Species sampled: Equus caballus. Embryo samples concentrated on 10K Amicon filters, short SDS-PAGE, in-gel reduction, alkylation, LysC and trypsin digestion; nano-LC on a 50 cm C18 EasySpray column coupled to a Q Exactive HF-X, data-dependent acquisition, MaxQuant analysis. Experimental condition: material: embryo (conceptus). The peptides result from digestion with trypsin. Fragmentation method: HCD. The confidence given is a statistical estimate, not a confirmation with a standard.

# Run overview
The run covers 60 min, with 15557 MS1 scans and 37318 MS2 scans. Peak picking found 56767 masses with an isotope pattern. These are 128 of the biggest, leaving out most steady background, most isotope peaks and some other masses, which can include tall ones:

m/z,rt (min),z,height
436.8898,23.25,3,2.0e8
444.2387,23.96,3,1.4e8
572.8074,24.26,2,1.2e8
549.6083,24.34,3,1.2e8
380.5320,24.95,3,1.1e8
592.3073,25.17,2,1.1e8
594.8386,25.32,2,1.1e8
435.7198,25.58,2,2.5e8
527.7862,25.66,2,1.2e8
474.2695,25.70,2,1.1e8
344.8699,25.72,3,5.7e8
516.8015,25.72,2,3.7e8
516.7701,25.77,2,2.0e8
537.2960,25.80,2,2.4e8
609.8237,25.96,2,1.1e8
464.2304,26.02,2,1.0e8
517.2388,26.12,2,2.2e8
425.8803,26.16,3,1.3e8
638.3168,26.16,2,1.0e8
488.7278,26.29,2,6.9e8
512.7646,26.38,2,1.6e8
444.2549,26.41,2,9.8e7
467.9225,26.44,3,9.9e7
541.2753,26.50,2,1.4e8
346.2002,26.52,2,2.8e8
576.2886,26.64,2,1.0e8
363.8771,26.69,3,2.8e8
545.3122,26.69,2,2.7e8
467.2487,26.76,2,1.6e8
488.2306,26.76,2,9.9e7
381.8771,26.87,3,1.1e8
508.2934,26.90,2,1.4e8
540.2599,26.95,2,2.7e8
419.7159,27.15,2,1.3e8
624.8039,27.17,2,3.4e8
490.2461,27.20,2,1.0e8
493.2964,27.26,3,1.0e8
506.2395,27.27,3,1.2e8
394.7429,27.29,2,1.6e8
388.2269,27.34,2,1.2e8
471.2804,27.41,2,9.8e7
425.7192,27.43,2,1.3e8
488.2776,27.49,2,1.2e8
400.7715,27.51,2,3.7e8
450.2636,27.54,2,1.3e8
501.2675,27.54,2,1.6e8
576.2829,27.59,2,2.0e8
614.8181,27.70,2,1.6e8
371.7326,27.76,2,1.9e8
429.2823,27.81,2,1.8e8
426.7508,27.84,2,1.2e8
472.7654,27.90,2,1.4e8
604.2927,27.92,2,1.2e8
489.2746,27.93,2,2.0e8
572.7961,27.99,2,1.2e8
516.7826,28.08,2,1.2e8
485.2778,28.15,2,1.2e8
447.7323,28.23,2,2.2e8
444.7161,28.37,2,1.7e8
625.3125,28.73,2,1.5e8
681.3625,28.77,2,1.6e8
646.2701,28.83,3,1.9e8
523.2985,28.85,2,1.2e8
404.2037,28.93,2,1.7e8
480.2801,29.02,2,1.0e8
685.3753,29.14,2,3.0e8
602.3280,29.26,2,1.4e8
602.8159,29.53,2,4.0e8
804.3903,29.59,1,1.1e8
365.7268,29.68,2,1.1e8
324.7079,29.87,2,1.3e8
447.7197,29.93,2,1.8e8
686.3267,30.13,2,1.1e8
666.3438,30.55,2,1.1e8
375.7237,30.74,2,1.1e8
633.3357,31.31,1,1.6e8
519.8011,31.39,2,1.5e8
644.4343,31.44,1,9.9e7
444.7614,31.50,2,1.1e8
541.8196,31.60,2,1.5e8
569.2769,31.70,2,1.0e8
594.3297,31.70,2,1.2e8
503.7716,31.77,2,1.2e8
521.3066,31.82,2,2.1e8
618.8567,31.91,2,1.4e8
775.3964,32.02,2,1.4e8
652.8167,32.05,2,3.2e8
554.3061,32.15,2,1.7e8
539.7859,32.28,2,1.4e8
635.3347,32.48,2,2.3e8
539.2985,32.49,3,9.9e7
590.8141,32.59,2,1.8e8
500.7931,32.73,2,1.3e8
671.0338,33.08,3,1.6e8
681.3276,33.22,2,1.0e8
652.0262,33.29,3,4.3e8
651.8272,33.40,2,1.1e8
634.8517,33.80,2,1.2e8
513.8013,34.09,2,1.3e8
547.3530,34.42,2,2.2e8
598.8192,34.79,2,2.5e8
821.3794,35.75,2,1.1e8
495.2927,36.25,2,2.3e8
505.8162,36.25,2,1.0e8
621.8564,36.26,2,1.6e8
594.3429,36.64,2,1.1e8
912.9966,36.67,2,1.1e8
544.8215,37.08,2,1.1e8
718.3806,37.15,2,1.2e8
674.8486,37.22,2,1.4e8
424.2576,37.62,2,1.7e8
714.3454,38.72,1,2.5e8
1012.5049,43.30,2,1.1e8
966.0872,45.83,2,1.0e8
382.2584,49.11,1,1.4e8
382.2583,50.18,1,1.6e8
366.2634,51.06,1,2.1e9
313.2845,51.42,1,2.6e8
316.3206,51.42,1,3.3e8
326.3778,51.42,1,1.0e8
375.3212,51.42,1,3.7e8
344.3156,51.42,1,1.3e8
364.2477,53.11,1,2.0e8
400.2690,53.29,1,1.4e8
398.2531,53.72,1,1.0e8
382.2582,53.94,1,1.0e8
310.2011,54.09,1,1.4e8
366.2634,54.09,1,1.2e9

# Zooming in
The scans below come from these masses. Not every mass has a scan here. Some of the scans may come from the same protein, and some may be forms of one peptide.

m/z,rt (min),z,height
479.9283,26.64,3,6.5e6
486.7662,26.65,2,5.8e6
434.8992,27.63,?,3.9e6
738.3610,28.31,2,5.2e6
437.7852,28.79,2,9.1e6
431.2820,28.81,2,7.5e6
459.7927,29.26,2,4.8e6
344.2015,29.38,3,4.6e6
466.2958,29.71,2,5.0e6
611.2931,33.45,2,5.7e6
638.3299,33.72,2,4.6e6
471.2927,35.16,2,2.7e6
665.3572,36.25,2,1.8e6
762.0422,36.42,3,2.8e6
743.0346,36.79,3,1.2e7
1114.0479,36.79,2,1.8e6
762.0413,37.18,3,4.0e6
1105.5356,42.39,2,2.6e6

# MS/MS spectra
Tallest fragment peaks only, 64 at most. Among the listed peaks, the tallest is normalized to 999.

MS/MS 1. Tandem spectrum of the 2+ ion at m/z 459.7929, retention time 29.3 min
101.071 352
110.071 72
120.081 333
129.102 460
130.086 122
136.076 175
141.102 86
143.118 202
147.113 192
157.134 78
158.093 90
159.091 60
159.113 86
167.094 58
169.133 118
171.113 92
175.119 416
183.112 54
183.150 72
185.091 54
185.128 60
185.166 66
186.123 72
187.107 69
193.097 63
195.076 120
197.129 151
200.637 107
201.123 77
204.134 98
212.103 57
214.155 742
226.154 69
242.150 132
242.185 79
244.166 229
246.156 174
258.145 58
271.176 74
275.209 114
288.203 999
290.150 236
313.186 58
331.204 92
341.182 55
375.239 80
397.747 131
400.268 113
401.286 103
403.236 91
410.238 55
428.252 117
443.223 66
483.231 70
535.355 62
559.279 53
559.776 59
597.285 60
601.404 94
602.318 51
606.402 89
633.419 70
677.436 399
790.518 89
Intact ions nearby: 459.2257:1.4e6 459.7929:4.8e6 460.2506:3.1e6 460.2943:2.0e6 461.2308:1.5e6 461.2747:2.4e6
Sequence: [Carbamidomethyl]-ALAAFLKK 85% / other 15%
Protein: Small ribosomal subunit protein eS19 (RPS19, A0A3Q2I637)
Identified fragments: 147.113 = y1; 275.209 = y2; 535.355 = y4; 606.402 = y5; 677.436 = y6; 790.518 = y7; 242.150 = b2; 313.186 = b3; 129.102 = y1-H2O; 130.086 = y1-NH3; 101.071 = a1; 214.155 = a2; 290.150 = internal AAF; 403.236 = internal LAAF; 120.081 = immonium F

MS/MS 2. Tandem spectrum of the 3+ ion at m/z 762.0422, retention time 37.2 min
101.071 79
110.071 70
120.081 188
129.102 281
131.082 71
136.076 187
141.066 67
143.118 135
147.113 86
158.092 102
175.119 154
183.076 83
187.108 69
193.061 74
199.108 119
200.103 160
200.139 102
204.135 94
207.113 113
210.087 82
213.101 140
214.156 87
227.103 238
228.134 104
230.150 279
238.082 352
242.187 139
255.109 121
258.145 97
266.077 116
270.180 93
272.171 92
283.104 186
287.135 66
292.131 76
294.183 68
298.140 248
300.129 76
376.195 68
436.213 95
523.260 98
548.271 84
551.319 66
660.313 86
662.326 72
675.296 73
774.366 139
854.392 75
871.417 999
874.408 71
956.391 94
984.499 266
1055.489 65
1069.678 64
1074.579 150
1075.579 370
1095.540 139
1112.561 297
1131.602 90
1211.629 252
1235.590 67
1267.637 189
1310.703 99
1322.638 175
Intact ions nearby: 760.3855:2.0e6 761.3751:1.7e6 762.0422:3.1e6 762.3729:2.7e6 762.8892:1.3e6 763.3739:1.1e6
Sequence: [Carbamidomethyl]-QNPEAFTEVVQLPNHFSNR 70% / other 30%
Protein: Stanniocalcin-1 (STC1, A0A9L0R8G6), if the peptide is right
Identified fragments: 175.119 = y1; 376.195 = y3; 523.260 = y4; 660.313 = y5; 774.366 = y6; 871.417 = y7; 436.213 = y7 2+; 984.499 = y8; 1112.561 = y9; 1211.629 = y10; 1310.703 = y11; 300.129 = b2; 854.392 = y7-NH3; 1095.540 = y9-NH3; 548.271 = y9-NH3 2+; 283.104 = b2-NH3; 158.092 = a1; 298.140 = internal PEA; 675.296 = internal PEAFTE; 101.071 = immonium Q; 110.071 = immonium H; 120.081 = immonium F

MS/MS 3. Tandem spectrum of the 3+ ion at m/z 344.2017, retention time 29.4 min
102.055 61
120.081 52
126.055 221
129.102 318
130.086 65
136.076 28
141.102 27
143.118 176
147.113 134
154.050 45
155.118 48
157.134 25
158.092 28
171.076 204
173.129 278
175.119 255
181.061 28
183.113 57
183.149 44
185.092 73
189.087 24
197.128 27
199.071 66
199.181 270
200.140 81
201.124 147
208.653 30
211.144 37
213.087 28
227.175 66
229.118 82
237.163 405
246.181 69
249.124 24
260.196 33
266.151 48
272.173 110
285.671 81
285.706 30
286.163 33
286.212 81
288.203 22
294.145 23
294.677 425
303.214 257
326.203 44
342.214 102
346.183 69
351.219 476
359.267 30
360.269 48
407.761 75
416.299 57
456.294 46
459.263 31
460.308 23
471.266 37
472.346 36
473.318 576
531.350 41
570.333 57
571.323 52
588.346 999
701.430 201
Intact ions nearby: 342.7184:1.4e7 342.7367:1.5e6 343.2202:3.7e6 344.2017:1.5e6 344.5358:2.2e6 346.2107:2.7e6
Sequence: ESLIDGIKR 80% / ESILDGLKR 20%
These differ only by I and L, which have the same mass.
Protein: adenosylhomocysteinase (LOC100069299, A0A3Q2HUY8)
Identified fragments (first sequence): 175.119 = y1; 303.214 = y2; 416.299 = y3; 208.653 = y3 2+; 473.318 = y4; 237.163 = y4 2+; 588.346 = y5; 294.677 = y5 2+; 701.430 = y6; 351.219 = y6 2+; 407.761 = y7 2+; 158.092 = y1-NH3; 200.140 = y3-NH3 2+; 456.294 = y4-NH3; 570.333 = y5-H2O; 571.323 = y5-NH3; 285.671 = y5-H2O 2+; 286.163 = y5-NH3 2+; 342.214 = y6-H2O 2+; 199.071 = b2-H2O; 102.055 = a1; 189.087 = a2; 173.129 = internal SL-CO; 183.113 = internal SL-H2O; 199.181 = internal LI-CO; 201.124 = internal SL; 227.175 = internal LI; 229.118 = internal ID

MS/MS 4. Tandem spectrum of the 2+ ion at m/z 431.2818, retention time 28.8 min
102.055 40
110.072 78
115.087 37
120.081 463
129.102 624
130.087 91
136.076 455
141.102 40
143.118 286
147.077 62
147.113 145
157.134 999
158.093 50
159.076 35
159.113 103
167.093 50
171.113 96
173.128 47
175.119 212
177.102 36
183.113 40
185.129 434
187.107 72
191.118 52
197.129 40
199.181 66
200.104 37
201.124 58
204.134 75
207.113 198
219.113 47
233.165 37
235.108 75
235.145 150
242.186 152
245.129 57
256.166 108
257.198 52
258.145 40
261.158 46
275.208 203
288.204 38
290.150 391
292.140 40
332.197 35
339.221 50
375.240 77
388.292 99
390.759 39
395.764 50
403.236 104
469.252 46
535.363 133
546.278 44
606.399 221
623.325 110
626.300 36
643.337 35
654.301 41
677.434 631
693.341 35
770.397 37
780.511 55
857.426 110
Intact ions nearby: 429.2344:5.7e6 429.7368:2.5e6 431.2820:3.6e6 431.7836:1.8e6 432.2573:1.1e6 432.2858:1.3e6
Compared with scan 1, the neutral mass is about 57.02 Da lighter. Recurring here: scan 1's y1, y2, y4, y5 and y6. Moved by the same mass: scan 1's b2 to 185.129, b3 to 256.166.
Sequence: ALAAFLKK 99%
Protein: Small ribosomal subunit protein eS19 (RPS19, A0A3Q2I637)
Identified fragments: 147.113 = y1; 275.208 = y2; 388.292 = y3; 535.363 = y4; 606.399 = y5; 677.434 = y6; 339.221 = y6 2+; 395.764 = y7 2+; 185.129 = b2; 256.166 = b3; 129.102 = y1-H2O; 130.087 = y1-NH3; 257.198 = y2-H2O; 157.134 = a2; 191.118 = internal AF-CO; 219.113 = internal AF; 242.186 = internal LK; 290.150 = internal AAF; 332.197 = internal AFL; 403.236 = internal LAAF; 120.081 = immonium F

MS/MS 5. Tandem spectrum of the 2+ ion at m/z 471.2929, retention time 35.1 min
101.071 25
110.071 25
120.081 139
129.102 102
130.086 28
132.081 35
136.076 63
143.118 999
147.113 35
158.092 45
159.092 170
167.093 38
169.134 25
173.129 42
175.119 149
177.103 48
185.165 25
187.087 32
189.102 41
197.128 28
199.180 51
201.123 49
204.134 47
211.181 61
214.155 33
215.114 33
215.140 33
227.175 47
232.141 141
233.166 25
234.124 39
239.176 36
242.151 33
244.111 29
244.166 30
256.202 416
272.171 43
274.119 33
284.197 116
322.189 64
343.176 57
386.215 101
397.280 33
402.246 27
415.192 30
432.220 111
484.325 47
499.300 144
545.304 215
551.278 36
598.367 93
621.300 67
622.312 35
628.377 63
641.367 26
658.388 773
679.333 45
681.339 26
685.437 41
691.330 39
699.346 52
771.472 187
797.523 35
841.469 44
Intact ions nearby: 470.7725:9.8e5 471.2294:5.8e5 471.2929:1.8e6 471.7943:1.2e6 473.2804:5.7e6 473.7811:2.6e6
Sequence: [Carbamidomethyl]-IILLAEGR 90%
Protein: adenosylhomocysteinase (LOC100069299, A0A3Q2HUY8)
Identified fragments: 175.119 = y1; 232.141 = y2; 432.220 = y4; 545.304 = y5; 658.388 = y6; 771.472 = y7; 284.197 = b2; 397.280 = b3; 158.092 = y1-NH3; 215.114 = y2-NH3; 343.176 = y3-H2O; 415.192 = y4-NH3; 641.367 = y6-NH3; 143.118 = a1; 256.202 = a2; 199.180 = internal IL-CO; 227.175 = internal IL

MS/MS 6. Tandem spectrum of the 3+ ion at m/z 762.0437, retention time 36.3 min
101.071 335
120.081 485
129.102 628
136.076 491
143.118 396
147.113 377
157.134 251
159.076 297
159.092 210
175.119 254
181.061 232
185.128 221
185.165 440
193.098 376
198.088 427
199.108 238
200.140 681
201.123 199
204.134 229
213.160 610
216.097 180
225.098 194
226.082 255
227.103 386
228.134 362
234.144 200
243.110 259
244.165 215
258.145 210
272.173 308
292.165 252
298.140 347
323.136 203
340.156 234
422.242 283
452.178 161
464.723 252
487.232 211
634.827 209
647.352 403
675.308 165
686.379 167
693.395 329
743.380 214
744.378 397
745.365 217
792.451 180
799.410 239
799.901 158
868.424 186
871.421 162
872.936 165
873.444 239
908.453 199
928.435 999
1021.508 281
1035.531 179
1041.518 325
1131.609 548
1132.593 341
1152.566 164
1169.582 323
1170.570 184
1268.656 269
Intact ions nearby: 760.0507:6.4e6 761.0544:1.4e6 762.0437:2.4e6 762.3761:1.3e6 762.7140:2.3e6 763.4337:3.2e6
Sequence: QNPEAFTEVVQLPNH[Carbamidomethyl]FSNR 65% / other 35%
Protein: Stanniocalcin-1 (STC1, A0A9L0R8G6), if the peptide is right
Identified fragments: 175.119 = y1; 928.435 = y7; 464.723 = y7 2+; 1041.518 = y8; 1169.582 = y9; 1268.656 = y10; 634.827 = y10 2+; 799.410 = y13 2+; 872.936 = y14 2+; 908.453 = y15 2+; 1021.508 = y17 2+; 243.110 = b2; 340.156 = b3; 1152.566 = y9-NH3; 225.098 = b2-H2O; 226.082 = b2-NH3; 323.136 = b3-NH3; 452.178 = b4-NH3; 101.071 = a1; 298.140 = internal PEA; 120.081 = immonium F; 873.444 = y14 2+ 13C

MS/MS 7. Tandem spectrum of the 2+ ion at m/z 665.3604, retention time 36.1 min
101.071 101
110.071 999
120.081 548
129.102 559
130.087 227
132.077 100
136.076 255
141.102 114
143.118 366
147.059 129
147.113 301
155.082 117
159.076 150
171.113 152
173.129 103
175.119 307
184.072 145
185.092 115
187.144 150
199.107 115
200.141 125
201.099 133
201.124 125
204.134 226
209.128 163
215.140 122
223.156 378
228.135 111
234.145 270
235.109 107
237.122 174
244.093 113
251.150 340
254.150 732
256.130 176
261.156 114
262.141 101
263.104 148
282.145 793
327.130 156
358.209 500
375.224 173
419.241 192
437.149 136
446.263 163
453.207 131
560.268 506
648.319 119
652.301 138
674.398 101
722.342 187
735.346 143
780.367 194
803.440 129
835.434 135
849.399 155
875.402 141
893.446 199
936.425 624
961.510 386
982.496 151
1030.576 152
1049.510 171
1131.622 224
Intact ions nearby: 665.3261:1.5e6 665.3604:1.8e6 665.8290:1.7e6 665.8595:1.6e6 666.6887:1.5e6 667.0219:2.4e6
Sequence: TPGLGTEAAIPFR 99%
Protein: Mitochondrial poly(A) polymerase (MTPAP, F7DKU6)
Identified fragments: 175.119 = y1; 419.241 = y3; 674.398 = y6; 803.440 = y7; 961.510 = y9; 1131.622 = y11; 199.107 = b2; 256.130 = b3; 171.113 = a2; 228.135 = a3; 120.081 = immonium F

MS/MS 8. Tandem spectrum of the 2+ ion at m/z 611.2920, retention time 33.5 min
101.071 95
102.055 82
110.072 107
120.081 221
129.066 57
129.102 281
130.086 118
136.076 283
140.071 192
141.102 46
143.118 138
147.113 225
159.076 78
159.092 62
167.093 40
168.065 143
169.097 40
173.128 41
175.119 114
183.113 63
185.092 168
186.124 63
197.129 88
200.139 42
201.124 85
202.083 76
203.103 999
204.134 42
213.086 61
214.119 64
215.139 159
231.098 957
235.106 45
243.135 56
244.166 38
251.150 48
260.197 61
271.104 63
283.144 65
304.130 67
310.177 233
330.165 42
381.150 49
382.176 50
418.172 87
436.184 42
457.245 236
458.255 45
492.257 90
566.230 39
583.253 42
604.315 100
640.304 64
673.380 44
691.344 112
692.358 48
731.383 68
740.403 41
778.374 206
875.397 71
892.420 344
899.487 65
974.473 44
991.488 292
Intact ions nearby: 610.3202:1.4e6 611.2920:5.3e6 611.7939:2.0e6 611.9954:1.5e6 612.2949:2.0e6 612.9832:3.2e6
Sequence: TEVNSSFFYK 99%
Protein: Chaperonin containing TCP1 subunit 6A (CCT6A, F7CG77)
Identified fragments: 147.113 = y1; 310.177 = y2; 457.245 = y3; 604.315 = y4; 691.344 = y5; 778.374 = y6; 892.420 = y7; 991.488 = y8; 231.098 = b2; 330.165 = b3; 129.102 = y1-H2O; 130.086 = y1-NH3; 875.397 = y7-NH3; 974.473 = y8-NH3; 213.086 = b2-H2O; 203.103 = a2; 186.124 = internal VN-CO; 202.083 = internal NS; 214.119 = internal VN; 235.106 = internal SF; 382.176 = internal SFF; 436.184 = internal NSSF; 102.055 = immonium E; 120.081 = immonium F; 136.076 = immonium Y

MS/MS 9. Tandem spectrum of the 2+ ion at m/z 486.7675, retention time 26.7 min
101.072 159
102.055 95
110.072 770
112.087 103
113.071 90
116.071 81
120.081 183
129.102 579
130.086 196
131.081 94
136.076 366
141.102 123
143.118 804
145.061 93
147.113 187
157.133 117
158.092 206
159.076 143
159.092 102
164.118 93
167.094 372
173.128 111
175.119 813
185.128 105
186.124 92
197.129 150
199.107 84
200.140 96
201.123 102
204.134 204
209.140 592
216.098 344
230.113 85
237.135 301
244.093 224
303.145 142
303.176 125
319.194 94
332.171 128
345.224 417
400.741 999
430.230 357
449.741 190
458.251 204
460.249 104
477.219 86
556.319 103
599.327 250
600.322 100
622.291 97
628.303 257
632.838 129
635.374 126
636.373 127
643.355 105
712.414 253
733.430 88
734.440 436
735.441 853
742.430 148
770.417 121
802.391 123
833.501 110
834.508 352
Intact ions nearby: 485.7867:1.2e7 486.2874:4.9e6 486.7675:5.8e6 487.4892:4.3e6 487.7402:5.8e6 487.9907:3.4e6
Sequence: D[Carbamidomethyl]AIRDGLR 65% / [Carbamidomethyl]-DAIRDGLR 20%
Localization is not certain.
Protein: Chaperonin containing TCP1 subunit 6A (CCT6A, F7CG77)
Identified fragments (first sequence): 175.119 = y1; 345.224 = y3; 460.249 = y4; 400.741 = y7 2+; 244.093 = b2; 628.303 = b5; 158.092 = y1-NH3; 599.327 = y5-NH3; 712.414 = y6-NH3; 145.061 = a1; 216.098 = a2; 112.087 = immonium R-NH3

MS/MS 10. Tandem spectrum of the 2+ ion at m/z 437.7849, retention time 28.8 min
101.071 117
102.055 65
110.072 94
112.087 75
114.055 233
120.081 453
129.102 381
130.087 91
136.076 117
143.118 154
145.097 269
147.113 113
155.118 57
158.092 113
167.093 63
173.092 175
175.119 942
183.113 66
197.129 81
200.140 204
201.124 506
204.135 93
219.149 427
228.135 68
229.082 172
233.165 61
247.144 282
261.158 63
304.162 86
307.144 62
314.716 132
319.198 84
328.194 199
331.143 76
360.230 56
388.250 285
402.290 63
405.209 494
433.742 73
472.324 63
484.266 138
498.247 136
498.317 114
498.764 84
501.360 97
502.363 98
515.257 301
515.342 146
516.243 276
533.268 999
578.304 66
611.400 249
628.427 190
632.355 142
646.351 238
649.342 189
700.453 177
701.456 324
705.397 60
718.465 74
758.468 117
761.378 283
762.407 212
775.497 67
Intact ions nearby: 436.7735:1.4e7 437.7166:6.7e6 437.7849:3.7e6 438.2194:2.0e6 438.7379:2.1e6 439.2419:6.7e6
Sequence: VFLAIRR 80% / other 20%
Protein: Stanniocalcin-1 (STC1, A0A9L0R8G6), if the peptide is right
Identified fragments: 175.119 = y1; 515.342 = y4; 628.427 = y5; 314.716 = y5 2+; 775.497 = y6; 388.250 = y6 2+; 247.144 = b2; 360.230 = b3; 700.453 = b6; 158.092 = y1-NH3; 498.317 = y4-NH3; 611.400 = y5-NH3; 758.468 = y6-NH3; 219.149 = a2; 112.087 = immonium R-NH3; 120.081 = immonium F

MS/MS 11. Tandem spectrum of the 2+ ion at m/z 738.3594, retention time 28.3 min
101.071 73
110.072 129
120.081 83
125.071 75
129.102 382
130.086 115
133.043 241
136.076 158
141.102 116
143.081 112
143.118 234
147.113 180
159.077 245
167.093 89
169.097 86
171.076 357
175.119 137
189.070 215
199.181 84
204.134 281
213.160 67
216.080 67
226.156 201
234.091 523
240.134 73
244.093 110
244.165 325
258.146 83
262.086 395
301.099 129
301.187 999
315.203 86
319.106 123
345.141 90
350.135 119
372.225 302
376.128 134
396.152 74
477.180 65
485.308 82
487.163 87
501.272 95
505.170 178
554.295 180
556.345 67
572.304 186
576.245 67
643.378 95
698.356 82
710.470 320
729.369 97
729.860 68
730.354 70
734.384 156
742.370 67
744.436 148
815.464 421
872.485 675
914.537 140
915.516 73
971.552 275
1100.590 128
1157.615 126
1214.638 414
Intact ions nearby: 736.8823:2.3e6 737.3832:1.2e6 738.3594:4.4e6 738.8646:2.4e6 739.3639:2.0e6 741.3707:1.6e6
Sequence: no peptide assigned

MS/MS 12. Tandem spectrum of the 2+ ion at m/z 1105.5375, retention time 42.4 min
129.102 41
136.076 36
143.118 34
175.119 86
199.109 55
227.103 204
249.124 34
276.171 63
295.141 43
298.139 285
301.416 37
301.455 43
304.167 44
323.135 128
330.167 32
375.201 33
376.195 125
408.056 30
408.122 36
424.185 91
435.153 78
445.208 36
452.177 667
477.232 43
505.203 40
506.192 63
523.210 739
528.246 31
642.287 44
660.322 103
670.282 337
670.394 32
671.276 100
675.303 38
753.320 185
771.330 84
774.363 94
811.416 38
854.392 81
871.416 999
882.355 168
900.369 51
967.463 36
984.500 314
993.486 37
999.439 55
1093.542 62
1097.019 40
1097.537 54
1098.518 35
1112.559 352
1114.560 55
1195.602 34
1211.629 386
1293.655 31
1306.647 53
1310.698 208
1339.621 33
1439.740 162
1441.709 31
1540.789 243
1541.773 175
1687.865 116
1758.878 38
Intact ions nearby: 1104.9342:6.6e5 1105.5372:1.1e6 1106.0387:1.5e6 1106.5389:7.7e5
Sequence: [Gln->pyro-Glu]-QNPEAFTEVVQLPNHFSNR 99%
Protein: Stanniocalcin-1 (STC1, A0A9L0R8G6)
Identified fragments: 175.119 = y1; 376.195 = y3; 660.322 = y5; 774.363 = y6; 871.416 = y7; 984.500 = y8; 1112.559 = y9; 1211.629 = y10; 1310.698 = y11; 1439.740 = y12; 1540.789 = y13; 1687.865 = y14; 1758.878 = y15; 323.135 = b3; 452.177 = b4; 523.210 = b5; 670.282 = b6; 771.330 = b7; 900.369 = b8; 999.439 = b9; 1098.518 = b10; 854.392 = y7-NH3; 435.153 = b4-NH3; 505.203 = b5-H2O; 506.192 = b5-NH3; 753.320 = b7-H2O; 882.355 = b8-H2O; 295.141 = a3; 424.185 = a4; 642.287 = a6; 1097.019 = p-NH3 2+; 199.109 = internal PE-CO; 227.103 = internal PE; 249.124 = internal FT; 298.139 = internal PEA; 330.167 = internal TEV; 445.208 = internal PEAF; 477.232 = internal FTEV; 675.303 = internal PEAFTE

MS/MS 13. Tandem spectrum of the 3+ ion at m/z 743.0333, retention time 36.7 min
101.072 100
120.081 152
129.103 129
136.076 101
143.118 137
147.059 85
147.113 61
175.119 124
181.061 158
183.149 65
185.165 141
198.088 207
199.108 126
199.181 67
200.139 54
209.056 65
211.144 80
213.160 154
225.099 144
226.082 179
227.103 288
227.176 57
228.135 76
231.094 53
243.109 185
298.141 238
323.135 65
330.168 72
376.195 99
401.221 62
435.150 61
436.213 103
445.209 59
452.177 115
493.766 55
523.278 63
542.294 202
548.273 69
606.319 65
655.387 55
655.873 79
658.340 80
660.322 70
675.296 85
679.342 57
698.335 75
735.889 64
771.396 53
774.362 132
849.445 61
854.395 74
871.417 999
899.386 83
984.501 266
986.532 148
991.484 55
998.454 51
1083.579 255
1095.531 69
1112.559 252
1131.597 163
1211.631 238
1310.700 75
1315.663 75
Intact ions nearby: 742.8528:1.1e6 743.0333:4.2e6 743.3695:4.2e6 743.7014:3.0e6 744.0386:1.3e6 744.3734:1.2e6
Relative to scan 12, this peptide measures about 17.02 Da heavier. Recurring here: scan 12's y3, y5, y6, y7, y8, y9, y10 and y11.
Sequence: QNPEAFTEVVQLPNHFSNR 99%
Protein: Stanniocalcin-1 (STC1, A0A9L0R8G6)
Identified fragments: 175.119 = y1; 376.195 = y3; 660.322 = y5; 774.362 = y6; 871.417 = y7; 436.213 = y7 2+; 984.501 = y8; 1112.559 = y9; 1211.631 = y10; 606.319 = y10 2+; 1310.700 = y11; 243.109 = b2; 854.395 = y7-NH3; 1095.531 = y9-NH3; 548.273 = y9-NH3 2+; 225.099 = b2-H2O; 226.082 = b2-NH3; 323.135 = b3-NH3; 452.177 = b4-NH3; 899.386 = b8-H2O; 998.454 = b9-H2O; 101.072 = a1; 183.149 = internal LP-CO; 199.108 = internal PE-CO; 200.139 = internal VQ-CO; 211.144 = internal LP; 227.103 = internal PE; 228.135 = internal VQ; 298.141 = internal PEA; 330.168 = internal TEV; 445.209 = internal PEAF; 675.296 = internal PEAFTE; 120.081 = immonium F

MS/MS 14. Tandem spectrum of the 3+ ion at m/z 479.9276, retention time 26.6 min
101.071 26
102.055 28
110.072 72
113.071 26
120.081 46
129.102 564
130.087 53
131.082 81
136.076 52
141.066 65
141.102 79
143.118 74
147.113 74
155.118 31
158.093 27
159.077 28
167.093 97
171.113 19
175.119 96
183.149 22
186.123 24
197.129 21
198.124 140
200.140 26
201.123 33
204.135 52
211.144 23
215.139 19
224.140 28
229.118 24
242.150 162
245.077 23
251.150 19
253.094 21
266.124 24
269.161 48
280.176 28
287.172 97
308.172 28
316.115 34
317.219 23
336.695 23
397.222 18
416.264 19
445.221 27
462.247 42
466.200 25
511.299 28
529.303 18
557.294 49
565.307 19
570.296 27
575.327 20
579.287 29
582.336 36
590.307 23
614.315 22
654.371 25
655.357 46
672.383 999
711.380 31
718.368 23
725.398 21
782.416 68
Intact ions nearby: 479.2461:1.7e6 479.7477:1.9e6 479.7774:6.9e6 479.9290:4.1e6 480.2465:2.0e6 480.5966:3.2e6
Sequence: KLDEAVAEAH[Carbamidomethyl]LGK 40% / other 60%
Protein: adenosylhomocysteinase (LOC100069299, A0A3Q2HUY8), if the peptide is right
Identified fragments: 147.113 = y1; 204.135 = y2; 317.219 = y3; 511.299 = y4; 582.336 = y5; 711.380 = y6; 782.416 = y7; 557.294 = b5; 129.102 = y1-H2O; 130.087 = y1-NH3; 186.123 = y2-H2O; 565.307 = y5-NH3; 529.303 = a5; 102.055 = immonium E; 110.072 = immonium H

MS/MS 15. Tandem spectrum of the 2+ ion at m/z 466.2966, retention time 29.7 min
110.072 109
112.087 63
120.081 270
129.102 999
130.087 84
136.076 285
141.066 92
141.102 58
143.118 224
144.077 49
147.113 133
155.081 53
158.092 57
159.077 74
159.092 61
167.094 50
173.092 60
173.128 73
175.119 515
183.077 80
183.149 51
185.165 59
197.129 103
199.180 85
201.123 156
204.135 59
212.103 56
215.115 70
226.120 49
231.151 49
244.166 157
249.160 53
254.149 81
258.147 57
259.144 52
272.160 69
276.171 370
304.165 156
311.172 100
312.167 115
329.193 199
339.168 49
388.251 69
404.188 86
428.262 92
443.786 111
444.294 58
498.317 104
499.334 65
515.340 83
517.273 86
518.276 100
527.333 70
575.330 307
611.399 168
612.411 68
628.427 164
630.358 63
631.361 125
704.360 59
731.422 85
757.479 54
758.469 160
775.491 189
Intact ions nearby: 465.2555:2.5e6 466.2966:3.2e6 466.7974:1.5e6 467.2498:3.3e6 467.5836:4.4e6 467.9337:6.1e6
Sequence: [Carbamidomethyl]-VFLAIRR 85% / other 15%
Protein: Stanniocalcin-1 (STC1, A0A9L0R8G6)
Identified fragments: 175.119 = y1; 515.340 = y4; 628.427 = y5; 775.491 = y6; 388.251 = y6 2+; 304.165 = b2; 757.479 = b6; 158.092 = y1-NH3; 498.317 = y4-NH3; 611.399 = y5-NH3; 758.469 = y6-NH3; 129.102 = a1; 276.171 = a2; 112.087 = immonium R-NH3; 120.081 = immonium F

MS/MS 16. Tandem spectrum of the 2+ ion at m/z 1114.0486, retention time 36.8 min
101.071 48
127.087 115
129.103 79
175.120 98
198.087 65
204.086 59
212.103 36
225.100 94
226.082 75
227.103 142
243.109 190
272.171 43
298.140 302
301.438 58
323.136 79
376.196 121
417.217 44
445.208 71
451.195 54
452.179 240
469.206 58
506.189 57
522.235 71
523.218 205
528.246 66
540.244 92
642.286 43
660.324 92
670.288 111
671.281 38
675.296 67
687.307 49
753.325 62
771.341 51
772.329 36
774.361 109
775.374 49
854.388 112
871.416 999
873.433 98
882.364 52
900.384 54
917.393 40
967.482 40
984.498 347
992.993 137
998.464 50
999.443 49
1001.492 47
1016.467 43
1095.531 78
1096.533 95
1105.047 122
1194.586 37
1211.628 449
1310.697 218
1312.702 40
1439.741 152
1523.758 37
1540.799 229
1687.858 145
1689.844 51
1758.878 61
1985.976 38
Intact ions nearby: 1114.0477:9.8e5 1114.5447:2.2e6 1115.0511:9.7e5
Same neutral mass as scan 13, in a different charge state and at about the same time. Shared peaks include scan 13's y1, y3, y5, y6, y7, y8, y10 and y11.
Sequence: QNPEAFTEVVQLPNHFSNR 99%
Protein: Stanniocalcin-1 (STC1, A0A9L0R8G6)
Identified fragments: 175.120 = y1; 376.196 = y3; 660.324 = y5; 774.361 = y6; 871.416 = y7; 984.498 = y8; 1211.628 = y10; 1310.697 = y11; 1439.741 = y12; 1540.799 = y13; 1687.858 = y14; 1758.878 = y15; 992.993 = y17 2+; 243.109 = b2; 469.206 = b4; 540.244 = b5; 687.307 = b6; 917.393 = b8; 1016.467 = b9; 854.388 = y7-NH3; 967.482 = y8-NH3; 1095.531 = y9-NH3; 1194.586 = y10-NH3; 1523.758 = y13-NH3; 225.100 = b2-H2O; 226.082 = b2-NH3; 323.136 = b3-NH3; 451.195 = b4-H2O; 452.179 = b4-NH3; 522.235 = b5-H2O; 523.218 = b5-NH3; 670.288 = b6-NH3; 771.341 = b7-NH3; 900.384 = b8-NH3; 998.464 = b9-H2O; 999.443 = b9-NH3; 101.071 = a1; 1105.047 = p-H2O 2+; 212.103 = internal NP; 227.103 = internal PE; 298.140 = internal PEA; 445.208 = internal PEAF; 675.296 = internal PEAFTE; 1096.533 = y9-NH3 13C

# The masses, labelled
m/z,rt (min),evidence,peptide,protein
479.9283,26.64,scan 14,KLDEAVAEAH[Carbamidomethyl]LGK (only a guess),"adenosylhomocysteinase (A0A3Q2HUY8), if the peptide is right"
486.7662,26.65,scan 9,D[Carbamidomethyl]AIRDGLR (site uncertain),CCT6A
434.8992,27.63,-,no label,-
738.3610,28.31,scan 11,no label,-
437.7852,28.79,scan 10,VFLAIRR (uncertain),"STC1, if the peptide is right"
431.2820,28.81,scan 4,ALAAFLKK,RPS19
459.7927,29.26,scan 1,[Carbamidomethyl]-ALAAFLKK,RPS19
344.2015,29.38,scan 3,ESLIDGIKR (I or L uncertain),adenosylhomocysteinase (A0A3Q2HUY8)
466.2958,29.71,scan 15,[Carbamidomethyl]-VFLAIRR,STC1
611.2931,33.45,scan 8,TEVNSSFFYK,CCT6A
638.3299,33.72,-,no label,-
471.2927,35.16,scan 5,[Carbamidomethyl]-IILLAEGR,adenosylhomocysteinase (A0A3Q2HUY8)
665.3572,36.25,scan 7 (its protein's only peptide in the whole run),TPGLGTEAAIPFR,MTPAP (rests on one peptide)
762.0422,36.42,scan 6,QNPEAFTEVVQLPNH[Carbamidomethyl]FSNR (uncertain),"STC1, if the peptide is right"
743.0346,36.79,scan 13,QNPEAFTEVVQLPNHFSNR,STC1
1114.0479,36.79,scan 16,QNPEAFTEVVQLPNHFSNR,STC1
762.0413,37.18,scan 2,[Carbamidomethyl]-QNPEAFTEVVQLPNHFSNR (uncertain),"STC1, if the peptide is right"
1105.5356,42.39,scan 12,[Gln->pyro-Glu]-QNPEAFTEVVQLPNHFSNR,STC1

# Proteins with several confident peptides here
- Scans 3 and 5: 2 peptides of adenosylhomocysteinase (LOC100069299, A0A3Q2HUY8). These scans cover residues 169-177 and 308-315 of its 404 residues. Scan 14 may belong here too.
- Scans 8 and 9: 2 peptides of Chaperonin containing TCP1 subunit 6A (CCT6A, F7CG77). These scans cover residues 235-244 and 382-389 of its 524 residues.
- Scans 12, 13, 15 and 16: 2 peptides of Stanniocalcin-1 (STC1, A0A9L0R8G6). These scans cover residues 251-257 and 284-302 of its 408 residues. Scans 2, 6 and 10 may belong here too.